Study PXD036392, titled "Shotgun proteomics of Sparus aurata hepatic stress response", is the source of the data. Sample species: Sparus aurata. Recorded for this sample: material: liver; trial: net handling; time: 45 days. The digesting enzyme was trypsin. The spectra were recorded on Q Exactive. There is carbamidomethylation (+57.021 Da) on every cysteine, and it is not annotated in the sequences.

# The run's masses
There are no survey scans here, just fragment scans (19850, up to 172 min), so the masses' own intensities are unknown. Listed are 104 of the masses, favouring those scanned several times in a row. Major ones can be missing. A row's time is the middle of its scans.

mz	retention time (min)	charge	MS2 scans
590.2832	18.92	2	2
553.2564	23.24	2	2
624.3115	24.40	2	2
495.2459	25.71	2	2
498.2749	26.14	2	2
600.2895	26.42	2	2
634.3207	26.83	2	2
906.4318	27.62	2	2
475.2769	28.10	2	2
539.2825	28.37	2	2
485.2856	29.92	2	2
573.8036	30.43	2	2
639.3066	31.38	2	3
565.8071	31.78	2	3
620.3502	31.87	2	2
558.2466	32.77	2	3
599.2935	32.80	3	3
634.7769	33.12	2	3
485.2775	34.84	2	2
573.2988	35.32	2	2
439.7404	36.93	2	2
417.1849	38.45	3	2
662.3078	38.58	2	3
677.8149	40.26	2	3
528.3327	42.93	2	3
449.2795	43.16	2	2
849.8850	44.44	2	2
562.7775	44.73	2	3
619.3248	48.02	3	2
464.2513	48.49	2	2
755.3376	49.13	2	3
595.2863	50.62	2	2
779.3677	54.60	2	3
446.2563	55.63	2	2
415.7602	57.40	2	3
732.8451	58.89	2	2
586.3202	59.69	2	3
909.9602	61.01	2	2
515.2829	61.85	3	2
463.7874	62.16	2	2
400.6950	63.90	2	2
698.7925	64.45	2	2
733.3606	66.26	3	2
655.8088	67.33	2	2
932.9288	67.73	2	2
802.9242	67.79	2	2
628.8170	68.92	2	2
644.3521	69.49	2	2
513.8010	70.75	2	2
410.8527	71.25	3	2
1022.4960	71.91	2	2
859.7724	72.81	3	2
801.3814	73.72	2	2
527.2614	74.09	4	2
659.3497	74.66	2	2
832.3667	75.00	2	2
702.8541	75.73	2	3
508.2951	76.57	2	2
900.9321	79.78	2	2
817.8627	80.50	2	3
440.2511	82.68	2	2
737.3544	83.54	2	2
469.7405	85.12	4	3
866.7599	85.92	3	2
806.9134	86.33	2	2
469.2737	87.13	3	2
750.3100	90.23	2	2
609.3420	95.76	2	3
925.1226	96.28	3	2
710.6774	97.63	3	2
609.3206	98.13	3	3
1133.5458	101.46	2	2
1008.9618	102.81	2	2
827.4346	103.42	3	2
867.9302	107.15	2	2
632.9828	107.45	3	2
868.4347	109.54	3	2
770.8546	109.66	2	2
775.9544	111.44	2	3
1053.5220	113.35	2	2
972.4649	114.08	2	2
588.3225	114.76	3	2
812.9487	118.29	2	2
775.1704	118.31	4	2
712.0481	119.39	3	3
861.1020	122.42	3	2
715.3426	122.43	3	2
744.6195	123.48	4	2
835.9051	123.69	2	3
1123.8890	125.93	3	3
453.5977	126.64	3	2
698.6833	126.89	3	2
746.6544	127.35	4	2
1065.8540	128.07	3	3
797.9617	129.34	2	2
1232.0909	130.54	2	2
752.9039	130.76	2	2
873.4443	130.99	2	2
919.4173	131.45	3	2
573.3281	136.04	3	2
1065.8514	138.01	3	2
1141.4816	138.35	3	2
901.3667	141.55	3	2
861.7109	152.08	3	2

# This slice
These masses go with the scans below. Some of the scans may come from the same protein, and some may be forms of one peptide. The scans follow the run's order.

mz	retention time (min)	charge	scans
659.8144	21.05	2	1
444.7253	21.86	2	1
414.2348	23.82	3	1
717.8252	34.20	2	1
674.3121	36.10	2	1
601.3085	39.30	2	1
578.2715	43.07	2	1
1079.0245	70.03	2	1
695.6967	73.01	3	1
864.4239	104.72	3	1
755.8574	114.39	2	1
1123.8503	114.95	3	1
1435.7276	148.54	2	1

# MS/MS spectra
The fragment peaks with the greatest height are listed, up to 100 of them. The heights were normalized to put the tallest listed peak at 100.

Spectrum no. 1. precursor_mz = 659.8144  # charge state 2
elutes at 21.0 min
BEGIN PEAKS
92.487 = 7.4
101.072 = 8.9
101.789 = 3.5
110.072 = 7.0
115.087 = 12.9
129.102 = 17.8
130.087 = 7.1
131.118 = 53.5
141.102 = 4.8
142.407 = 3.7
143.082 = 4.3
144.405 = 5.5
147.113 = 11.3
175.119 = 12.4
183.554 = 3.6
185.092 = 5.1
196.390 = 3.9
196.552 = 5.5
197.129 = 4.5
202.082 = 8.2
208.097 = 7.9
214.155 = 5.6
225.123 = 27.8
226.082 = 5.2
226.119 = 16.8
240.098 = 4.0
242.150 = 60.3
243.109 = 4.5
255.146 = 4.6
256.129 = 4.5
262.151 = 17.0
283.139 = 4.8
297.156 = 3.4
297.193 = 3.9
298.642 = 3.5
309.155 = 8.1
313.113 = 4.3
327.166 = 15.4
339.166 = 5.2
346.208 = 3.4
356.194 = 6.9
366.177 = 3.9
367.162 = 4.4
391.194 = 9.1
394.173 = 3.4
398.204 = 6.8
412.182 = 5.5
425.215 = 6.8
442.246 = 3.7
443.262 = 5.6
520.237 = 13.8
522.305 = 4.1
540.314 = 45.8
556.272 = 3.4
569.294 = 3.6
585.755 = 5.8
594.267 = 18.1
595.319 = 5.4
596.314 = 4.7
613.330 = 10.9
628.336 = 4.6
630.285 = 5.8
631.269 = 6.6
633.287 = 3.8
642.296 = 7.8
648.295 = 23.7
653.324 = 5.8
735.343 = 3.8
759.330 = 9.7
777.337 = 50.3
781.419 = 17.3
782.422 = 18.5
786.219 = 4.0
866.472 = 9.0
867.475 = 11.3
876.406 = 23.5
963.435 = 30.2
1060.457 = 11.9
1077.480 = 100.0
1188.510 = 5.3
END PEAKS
Leading candidate: LQNSVEQEESR
Probability correct: 0.99
Also possible: n/a
Interpreted peaks: [(1077.480, "y9"), (242.150, "b2"), (777.337, "y6"), (963.435, "y8"), (225.123, "b2-NH3"), (648.295, "y5"), (876.406, "y7"), (594.267, "y10-H2O++"), (262.151, "y2"), (520.237, "y4"), (175.119, "y1"), (1060.457, "y9-NH3"), (759.330, "y6-H2O"), (391.194, "y3"), (101.072, "Imm-Q"), (202.082, "internal NS"), (356.194, "b3"), (425.215, "b4-H2O"), (631.269, "y5-NH3"), (630.285, "y5-H2O"), (653.324, "b6-H2O"), (214.155, "a2"), (1188.510, "y10-NH3"), (339.166, "b3-NH3"), (243.109, "internal QN")]
Another precursor seems to contribute: KPASAASPAPQTPTQPPAQK [z=3] - y1 147.113, b3 297.193, y3 346.208, y4 443.262, y5 540.314, b7 613.330, b9 781.419, y8 866.472

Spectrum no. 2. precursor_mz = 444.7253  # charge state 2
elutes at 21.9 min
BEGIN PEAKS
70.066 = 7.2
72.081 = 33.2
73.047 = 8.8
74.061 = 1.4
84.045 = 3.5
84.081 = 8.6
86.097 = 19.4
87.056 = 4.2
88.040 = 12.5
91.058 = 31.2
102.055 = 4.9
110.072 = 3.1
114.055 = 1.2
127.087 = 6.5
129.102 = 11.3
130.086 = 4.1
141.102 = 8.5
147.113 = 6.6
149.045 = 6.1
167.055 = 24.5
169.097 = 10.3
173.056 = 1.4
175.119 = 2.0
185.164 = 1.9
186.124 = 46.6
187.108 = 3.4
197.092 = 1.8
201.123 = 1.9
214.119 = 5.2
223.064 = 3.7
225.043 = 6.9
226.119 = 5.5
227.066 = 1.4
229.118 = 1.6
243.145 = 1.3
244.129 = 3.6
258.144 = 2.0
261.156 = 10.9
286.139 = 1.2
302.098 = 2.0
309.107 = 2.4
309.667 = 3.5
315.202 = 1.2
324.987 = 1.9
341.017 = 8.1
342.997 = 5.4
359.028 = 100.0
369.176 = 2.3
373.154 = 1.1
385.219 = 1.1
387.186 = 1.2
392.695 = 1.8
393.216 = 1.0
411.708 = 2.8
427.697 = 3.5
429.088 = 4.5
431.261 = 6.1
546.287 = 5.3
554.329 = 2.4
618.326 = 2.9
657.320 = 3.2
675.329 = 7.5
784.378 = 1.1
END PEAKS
Leading candidate: NVEDGLNK
Probability correct: 0.99
Also possible: n/a
Interpreted peaks: [(186.124, "a2"), (72.081, "Imm-V"), (86.097, "Imm-L/I"), (88.040, "Imm-D"), (129.102, "y1-H2O"), (261.156, "y2"), (84.081, "Imm-K-NH3"), (675.329, "y6"), (147.113, "y1"), (431.261, "y4"), (546.287, "y5"), (214.119, "b2"), (102.055, "Imm-E"), (87.056, "a1"), (130.086, "y1-NH3"), (244.129, "y2-NH3"), (84.045, "Imm-E-H2O"), (657.320, "y6-H2O"), (302.098, "internal EDG"), (197.092, "b2-NH3"), (243.145, "y2-H2O"), (286.139, "internal DGL")]

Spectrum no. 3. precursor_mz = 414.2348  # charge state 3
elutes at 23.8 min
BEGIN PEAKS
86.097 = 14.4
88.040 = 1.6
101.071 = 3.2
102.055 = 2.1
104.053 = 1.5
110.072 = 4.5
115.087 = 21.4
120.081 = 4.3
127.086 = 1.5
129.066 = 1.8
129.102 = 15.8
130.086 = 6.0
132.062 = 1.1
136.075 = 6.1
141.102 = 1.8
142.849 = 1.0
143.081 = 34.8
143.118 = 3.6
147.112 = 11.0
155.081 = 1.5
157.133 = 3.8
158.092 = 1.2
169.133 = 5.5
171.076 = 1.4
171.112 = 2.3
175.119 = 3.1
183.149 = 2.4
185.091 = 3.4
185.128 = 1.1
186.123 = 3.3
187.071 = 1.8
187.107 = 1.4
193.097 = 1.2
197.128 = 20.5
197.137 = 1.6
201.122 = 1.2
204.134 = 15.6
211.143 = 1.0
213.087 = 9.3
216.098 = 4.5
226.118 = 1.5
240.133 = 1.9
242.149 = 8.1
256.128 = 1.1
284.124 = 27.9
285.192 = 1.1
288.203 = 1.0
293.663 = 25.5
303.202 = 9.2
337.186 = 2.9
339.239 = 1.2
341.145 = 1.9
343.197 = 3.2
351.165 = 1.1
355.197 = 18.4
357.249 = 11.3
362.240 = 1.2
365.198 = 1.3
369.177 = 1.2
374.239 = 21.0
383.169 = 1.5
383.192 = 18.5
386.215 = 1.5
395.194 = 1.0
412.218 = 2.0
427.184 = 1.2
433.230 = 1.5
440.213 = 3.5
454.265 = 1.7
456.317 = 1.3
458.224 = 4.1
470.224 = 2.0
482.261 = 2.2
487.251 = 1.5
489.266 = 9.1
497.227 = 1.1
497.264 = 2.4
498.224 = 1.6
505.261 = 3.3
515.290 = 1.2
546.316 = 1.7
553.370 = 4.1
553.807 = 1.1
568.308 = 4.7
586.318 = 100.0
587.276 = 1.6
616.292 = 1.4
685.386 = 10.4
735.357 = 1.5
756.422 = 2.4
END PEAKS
Leading candidate: SPSPKAETPAKK
Probability correct: 0.90
Also possible: n/a
Interpreted peaks: [(129.102, "y1-H2O"), (147.112, "y1"), (130.086, "y1-NH3"), (568.308, "b6"), (185.091, "b2"), (102.055, "Imm-E"), (240.133, "b5-H2O++"), (369.177, "b4"), (351.165, "b4-H2O")]

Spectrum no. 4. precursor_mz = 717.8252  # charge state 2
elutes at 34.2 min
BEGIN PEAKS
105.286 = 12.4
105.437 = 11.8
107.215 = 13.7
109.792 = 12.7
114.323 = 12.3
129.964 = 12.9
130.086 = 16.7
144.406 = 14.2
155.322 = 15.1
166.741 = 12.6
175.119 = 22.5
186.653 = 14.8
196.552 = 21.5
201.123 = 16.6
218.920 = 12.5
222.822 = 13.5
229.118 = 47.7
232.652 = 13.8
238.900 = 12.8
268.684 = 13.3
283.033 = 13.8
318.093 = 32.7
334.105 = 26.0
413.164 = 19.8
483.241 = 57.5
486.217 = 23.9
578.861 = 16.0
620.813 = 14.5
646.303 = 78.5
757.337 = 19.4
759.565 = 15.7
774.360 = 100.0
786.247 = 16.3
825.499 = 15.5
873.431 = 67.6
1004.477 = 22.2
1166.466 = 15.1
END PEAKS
Leading candidate: LDSDMVQYGGHGR
Probability correct: 0.99
Also possible: n/a
Interpreted peaks: [(774.360, "y7"), (646.303, "y6"), (873.431, "y8"), (483.241, "y5"), (229.118, "b2"), (318.093, "internal DSD"), (334.105, "internal SDM"), (175.119, "y1"), (1004.477, "y9"), (413.164, "b4-H2O"), (757.337, "y7-NH3"), (201.123, "a2")]

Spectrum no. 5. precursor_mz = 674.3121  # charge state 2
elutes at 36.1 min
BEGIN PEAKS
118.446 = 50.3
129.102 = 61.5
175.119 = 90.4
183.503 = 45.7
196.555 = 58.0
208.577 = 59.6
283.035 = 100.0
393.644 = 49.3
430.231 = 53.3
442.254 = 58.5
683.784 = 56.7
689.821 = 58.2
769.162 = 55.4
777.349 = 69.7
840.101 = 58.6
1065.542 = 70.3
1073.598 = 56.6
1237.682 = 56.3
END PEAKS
Leading candidate: unidentified

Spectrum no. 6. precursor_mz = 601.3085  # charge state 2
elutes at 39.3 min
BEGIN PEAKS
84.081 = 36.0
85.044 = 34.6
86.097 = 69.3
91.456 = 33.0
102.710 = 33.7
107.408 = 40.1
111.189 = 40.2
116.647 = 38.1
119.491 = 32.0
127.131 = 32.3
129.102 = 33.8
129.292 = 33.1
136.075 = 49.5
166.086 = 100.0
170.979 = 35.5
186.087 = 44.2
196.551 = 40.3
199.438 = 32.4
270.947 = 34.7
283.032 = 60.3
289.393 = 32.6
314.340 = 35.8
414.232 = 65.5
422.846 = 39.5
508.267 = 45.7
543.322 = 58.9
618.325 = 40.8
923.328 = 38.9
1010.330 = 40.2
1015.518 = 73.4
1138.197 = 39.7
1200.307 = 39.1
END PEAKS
Leading candidate: WAREKEVHF
Probability correct: 0.90
Also possible: n/a
Interpreted peaks: [(166.086, "y1"), (1015.518, "y8"), (414.232, "b3"), (508.267, "y8++"), (84.081, "Imm-K-NH3")]

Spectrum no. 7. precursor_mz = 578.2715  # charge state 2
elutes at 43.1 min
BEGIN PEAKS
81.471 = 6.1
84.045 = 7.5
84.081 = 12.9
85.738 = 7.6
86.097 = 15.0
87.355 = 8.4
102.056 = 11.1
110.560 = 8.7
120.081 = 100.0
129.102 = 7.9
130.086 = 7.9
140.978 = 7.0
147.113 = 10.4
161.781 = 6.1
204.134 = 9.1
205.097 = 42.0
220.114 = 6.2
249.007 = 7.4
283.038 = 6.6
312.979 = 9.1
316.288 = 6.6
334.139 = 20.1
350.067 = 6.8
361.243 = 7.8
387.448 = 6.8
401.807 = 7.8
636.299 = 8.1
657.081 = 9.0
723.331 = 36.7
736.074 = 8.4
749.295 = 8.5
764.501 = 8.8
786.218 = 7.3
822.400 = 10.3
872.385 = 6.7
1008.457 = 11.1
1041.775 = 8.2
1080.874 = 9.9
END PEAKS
Leading candidate: FGEVSDCTIK
Probability correct: 0.99
Also possible: n/a
Interpreted peaks: [(120.081, "Imm-F"), (205.097, "b2"), (723.331, "y6"), (334.139, "b3"), (86.097, "Imm-L/I"), (84.081, "Imm-K-NH3"), (102.056, "Imm-E"), (1008.457, "y9"), (147.113, "y1"), (822.400, "y7"), (636.299, "y5"), (129.102, "y1-H2O"), (130.086, "y1-NH3"), (361.243, "y3"), (84.045, "Imm-E-H2O")]

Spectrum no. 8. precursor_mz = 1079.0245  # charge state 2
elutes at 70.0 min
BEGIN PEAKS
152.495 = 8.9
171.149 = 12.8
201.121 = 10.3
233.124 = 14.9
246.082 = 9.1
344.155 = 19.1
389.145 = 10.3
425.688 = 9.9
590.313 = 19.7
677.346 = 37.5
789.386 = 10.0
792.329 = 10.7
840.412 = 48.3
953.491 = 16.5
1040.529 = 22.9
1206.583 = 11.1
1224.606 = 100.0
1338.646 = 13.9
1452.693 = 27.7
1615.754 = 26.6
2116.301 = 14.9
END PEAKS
Leading candidate: VVTNQYNNPSSLYSSENIK
Probability correct: 0.99
Also possible: n/a
Interpreted peaks: [(1224.606, "y11"), (840.412, "y7"), (677.346, "y6"), (1452.693, "y13"), (1615.754, "y14"), (1040.529, "y9"), (590.313, "y5"), (344.155, "internal TNQ"), (953.491, "y8"), (1338.646, "y12"), (171.149, "a2"), (201.121, "internal VT")]

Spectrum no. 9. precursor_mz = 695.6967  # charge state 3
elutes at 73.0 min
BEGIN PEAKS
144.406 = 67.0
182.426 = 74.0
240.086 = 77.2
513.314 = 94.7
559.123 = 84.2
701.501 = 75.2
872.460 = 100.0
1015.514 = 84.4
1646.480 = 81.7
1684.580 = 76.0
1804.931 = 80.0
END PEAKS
Leading candidate: RIVGSPFDPTTEQGPQISR
Probability correct: 0.60
Also possible: n/a
Interpreted peaks: [(872.460, "b8"), (513.314, "b5"), (1015.514, "y9")]

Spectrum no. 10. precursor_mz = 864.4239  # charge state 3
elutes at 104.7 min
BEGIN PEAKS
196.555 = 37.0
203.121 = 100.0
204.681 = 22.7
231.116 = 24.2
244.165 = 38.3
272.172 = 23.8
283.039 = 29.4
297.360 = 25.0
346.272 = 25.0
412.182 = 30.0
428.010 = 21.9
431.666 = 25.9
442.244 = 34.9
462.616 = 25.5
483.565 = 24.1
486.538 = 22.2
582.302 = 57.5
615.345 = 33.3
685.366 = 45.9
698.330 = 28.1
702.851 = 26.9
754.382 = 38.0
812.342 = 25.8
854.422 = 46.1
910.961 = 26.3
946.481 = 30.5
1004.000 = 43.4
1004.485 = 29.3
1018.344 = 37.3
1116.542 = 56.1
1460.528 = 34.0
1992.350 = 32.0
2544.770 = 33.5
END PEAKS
Leading candidate: MVEPENAITTTPLRPEDDYFPR
Probability correct: 0.90
Also possible: n/a
Interpreted peaks: [(203.121, "a2"), (582.302, "y4"), (1116.542, "y19++"), (854.422, "y14++"), (946.481, "y16++"), (412.182, "internal PENA"), (702.851, "y11++"), (910.961, "y15++"), (231.116, "b2"), (272.172, "y2")]

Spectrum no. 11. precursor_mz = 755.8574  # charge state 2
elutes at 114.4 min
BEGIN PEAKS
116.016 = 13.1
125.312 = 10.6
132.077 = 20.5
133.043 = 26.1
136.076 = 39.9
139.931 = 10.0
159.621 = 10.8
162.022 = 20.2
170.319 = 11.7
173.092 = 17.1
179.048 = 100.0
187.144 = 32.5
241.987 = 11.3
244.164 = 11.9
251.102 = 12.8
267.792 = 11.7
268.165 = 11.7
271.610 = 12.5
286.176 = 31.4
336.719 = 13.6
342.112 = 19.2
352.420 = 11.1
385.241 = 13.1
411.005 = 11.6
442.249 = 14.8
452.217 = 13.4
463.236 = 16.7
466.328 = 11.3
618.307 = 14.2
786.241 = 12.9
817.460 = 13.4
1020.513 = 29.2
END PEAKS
Leading candidate: TAIVLANEEIDYC
Probability correct: 0.85
Also possible: n/a
Interpreted peaks: [(179.048, "y1"), (136.076, "Imm-Y"), (286.176, "b3"), (133.043, "Imm-C(cam)"), (342.112, "y2"), (173.092, "b2"), (385.241, "b4"), (268.165, "b3-H2O")]

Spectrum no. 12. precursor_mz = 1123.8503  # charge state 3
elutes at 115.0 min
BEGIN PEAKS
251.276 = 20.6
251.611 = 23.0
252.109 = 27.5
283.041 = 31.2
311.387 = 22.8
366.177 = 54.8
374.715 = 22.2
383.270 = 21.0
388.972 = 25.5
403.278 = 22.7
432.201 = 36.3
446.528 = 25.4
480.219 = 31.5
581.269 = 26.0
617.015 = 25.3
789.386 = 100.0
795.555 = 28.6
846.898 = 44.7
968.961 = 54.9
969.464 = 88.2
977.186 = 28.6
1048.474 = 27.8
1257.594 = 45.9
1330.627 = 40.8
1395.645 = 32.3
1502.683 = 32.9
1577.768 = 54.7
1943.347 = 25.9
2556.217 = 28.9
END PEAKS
Leading candidate: LDHNTEFFTEAQPFN(deam)GRPNSMQVYIPCR
Probability correct: 0.90
Also possible: n/a
Interpreted peaks: [(789.386, "y13++"), (969.464, "y16++ isotope"), (968.961, "y16++"), (366.177, "b3"), (1577.768, "y13"), (846.898, "y14++"), (1330.627, "y22++"), (432.201, "y3"), (1502.683, "y25++"), (480.219, "b4"), (252.109, "internal HN"), (581.269, "b5")]

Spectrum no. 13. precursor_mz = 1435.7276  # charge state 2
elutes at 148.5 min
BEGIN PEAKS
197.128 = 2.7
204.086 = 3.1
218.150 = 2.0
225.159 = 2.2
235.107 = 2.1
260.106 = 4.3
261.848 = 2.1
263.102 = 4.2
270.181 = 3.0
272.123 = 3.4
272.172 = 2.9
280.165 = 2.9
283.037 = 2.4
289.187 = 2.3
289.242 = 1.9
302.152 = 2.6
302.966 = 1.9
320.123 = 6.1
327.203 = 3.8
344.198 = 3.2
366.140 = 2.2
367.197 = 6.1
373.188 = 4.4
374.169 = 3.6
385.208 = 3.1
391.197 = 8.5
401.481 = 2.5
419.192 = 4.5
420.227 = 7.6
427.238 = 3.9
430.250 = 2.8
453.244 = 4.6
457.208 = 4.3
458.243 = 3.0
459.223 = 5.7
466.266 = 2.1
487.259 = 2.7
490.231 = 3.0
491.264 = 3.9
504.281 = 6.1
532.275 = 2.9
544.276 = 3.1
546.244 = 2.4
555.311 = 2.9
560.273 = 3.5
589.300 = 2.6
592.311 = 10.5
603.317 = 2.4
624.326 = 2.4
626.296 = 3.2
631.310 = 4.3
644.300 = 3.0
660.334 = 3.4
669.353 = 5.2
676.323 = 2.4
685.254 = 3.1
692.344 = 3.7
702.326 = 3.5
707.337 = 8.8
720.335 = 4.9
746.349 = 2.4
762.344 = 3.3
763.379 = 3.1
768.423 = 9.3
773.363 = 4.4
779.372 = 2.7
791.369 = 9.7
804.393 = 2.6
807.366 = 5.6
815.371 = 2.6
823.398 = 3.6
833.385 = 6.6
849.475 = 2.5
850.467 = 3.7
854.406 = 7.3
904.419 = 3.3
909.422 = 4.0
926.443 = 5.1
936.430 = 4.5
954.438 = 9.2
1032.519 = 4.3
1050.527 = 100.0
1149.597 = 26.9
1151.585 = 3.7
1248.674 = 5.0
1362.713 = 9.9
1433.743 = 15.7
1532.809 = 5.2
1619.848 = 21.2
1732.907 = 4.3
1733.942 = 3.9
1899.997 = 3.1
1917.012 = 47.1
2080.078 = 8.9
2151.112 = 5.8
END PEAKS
Leading candidate: FDGVLGMAYPSISVANVVPVFDTAMAAK
Probability correct: 0.99
Also possible: n/a
Interpreted peaks: [(1050.527, "y10"), (1917.012, "y19"), (1149.597, "y11"), (1619.848, "y16"), (1433.743, "y14"), (592.311, "y6"), (1362.713, "y13"), (791.369, "b8"), (954.438, "b9"), (2080.078, "y20"), (707.337, "y7"), (391.197, "a4"), (420.227, "y4"), (854.406, "y8"), (504.281, "a5"), (320.123, "b3"), (2151.112, "y21"), (459.223, "internal PVFD"), (1532.809, "y15"), (926.443, "a9"), (1248.674, "y12"), (720.335, "b7"), (419.192, "b4"), (936.430, "b9-H2O"), (773.363, "b8-H2O"), (373.188, "internal LGMA"), (1032.519, "y10-H2O"), (260.106, "internal GMA"), (631.310, "internal PVFDTA"), (263.102, "b2"), (491.264, "y5"), (327.203, "internal GVLG"), (692.344, "a7"), (702.326, "b7-H2O"), (560.273, "internal PVFDT"), (272.123, "internal DGV"), (344.198, "internal PVF"), (385.208, "internal DGVL"), (763.379, "a8"), (270.181, "internal GVL"), (532.275, "b5"), (555.311, "internal PSISVA"), (197.128, "internal VP"), (302.152, "internal LGM"), (589.300, "b6"), (289.187, "y3"), (235.107, "a2"), (218.150, "y2")]

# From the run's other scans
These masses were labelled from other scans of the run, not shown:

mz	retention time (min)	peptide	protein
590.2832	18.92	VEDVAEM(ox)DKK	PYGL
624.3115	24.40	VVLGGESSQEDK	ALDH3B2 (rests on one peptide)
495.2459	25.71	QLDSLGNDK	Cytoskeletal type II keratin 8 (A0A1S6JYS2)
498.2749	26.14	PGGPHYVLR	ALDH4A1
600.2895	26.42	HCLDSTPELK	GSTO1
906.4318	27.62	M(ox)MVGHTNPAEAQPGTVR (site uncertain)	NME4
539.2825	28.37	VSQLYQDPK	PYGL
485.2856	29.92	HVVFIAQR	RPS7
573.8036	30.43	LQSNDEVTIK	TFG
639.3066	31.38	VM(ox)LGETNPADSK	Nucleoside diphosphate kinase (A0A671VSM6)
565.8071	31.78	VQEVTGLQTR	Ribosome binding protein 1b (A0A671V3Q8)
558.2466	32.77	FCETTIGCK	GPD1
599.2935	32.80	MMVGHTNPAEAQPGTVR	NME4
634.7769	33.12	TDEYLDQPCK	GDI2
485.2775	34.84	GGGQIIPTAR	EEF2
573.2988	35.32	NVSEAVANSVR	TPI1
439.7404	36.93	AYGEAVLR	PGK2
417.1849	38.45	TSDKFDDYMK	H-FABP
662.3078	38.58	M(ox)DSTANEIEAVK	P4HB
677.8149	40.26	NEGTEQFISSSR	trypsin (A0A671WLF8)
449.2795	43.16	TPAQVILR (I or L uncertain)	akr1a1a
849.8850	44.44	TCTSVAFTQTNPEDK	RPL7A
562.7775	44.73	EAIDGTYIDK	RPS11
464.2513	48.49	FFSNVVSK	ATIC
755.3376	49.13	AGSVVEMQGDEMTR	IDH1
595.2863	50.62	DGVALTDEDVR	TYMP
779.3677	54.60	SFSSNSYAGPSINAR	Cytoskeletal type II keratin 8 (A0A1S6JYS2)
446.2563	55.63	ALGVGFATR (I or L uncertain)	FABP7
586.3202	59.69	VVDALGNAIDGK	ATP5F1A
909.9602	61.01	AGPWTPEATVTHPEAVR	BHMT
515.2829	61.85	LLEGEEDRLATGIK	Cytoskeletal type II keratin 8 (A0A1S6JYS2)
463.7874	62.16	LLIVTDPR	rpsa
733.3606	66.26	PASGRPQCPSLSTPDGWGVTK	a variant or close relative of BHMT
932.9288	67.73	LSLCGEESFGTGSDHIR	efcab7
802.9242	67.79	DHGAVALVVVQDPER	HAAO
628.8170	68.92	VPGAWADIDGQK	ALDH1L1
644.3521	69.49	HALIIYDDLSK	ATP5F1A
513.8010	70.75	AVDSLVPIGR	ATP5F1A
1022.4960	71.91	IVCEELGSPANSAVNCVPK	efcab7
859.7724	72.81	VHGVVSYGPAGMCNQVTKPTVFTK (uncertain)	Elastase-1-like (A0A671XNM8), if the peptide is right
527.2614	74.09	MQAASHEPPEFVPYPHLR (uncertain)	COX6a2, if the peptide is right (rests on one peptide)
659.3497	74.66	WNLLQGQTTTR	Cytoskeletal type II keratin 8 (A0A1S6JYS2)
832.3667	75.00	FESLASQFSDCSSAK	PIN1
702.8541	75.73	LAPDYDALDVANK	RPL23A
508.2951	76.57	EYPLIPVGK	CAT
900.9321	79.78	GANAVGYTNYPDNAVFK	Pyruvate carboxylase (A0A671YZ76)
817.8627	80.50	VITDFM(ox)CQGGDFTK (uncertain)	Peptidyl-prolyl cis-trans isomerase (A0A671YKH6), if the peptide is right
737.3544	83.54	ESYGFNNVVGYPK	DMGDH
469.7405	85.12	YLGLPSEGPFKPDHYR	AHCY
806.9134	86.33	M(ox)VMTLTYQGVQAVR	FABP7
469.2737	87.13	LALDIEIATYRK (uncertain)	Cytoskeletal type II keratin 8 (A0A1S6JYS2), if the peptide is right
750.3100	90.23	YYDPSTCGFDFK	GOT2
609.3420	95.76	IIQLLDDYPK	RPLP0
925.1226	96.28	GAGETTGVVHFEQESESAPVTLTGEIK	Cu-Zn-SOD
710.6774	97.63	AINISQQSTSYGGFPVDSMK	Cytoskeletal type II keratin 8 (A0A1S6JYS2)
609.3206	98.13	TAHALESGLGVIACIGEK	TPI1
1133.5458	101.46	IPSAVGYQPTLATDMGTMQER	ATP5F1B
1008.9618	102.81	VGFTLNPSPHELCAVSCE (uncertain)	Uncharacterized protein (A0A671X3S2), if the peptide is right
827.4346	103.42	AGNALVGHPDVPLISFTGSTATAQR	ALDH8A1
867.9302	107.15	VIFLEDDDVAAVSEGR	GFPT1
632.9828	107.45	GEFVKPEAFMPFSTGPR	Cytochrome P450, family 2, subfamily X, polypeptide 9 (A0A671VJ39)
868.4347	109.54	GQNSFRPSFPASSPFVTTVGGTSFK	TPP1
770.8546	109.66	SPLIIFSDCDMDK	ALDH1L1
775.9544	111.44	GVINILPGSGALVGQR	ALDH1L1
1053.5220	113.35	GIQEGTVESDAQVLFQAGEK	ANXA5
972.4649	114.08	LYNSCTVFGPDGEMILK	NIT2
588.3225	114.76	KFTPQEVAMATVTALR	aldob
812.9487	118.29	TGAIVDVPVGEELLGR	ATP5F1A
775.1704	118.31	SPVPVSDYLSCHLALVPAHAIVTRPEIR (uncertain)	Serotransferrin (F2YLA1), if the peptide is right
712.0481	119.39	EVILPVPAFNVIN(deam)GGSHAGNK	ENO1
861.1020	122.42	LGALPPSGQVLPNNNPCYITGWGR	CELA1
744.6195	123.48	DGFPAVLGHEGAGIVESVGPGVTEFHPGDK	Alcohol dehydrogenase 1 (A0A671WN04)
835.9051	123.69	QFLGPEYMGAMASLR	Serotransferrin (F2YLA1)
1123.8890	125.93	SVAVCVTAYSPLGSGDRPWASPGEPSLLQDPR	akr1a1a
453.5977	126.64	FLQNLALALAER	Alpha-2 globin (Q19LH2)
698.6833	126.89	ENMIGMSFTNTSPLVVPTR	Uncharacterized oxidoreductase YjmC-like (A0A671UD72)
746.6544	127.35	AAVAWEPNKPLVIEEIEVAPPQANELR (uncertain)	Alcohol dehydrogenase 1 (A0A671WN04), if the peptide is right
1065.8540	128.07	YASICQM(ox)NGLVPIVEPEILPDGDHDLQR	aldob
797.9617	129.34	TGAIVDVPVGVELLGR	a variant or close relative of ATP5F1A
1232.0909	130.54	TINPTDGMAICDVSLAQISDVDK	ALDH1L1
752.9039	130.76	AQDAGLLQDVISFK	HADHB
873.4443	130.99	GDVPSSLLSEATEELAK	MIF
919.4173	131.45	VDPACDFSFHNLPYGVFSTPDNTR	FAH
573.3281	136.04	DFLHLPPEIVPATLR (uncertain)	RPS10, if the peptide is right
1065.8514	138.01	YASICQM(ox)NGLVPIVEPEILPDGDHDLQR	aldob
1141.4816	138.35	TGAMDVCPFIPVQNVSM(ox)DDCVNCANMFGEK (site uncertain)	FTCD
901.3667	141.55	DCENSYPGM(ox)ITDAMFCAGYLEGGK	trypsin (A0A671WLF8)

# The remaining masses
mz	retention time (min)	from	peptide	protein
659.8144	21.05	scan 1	LQNSVEQEESR	KTN1
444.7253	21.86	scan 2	NVEDGLNK	GBE1
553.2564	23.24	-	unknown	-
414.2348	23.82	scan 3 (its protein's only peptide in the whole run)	SPSPKAETPAKK	mki67 (rests on one peptide)
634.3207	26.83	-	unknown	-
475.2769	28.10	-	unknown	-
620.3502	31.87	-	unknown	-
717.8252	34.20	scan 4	LDSDMVQYGGHGR	GBE1
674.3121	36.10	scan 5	unknown	-
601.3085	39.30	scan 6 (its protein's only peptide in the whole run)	WAREKEVHF	MDGA1 (rests on one peptide)
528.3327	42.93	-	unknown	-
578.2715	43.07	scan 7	FGEVSDCTIK	HNRNPAB
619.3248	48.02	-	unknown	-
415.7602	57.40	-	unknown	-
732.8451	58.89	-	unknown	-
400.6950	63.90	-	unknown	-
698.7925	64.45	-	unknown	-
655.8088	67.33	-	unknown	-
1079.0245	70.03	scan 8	VVTNQYNNPSSLYSSENIK	PDLIM1
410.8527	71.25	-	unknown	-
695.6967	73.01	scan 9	RIVGSPFDPTTEQGPQISR (uncertain)	ALDH1A2, if the peptide is right
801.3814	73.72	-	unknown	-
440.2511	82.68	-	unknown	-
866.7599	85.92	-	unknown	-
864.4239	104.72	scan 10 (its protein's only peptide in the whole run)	MVEPENAITTTPLRPEDDYFPR	SCRIB (rests on one peptide)
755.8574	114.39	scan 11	TAIVLANEEIDYC	GBE1
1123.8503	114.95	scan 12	LDHNTEFFTEAQPFN(deam)GRPNSMQVYIPCR	GBE1
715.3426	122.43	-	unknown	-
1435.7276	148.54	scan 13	FDGVLGMAYPSISVANVVPVFDTAMAAK	napsa
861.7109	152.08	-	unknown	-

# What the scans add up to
- Scans 2, 4, 11 and 12: 4 peptides of 1,4-alpha-glucan branching enzyme (GBE1, A0A671V463). These scans cover residues 280-287 and 635-688 of its 689 residues.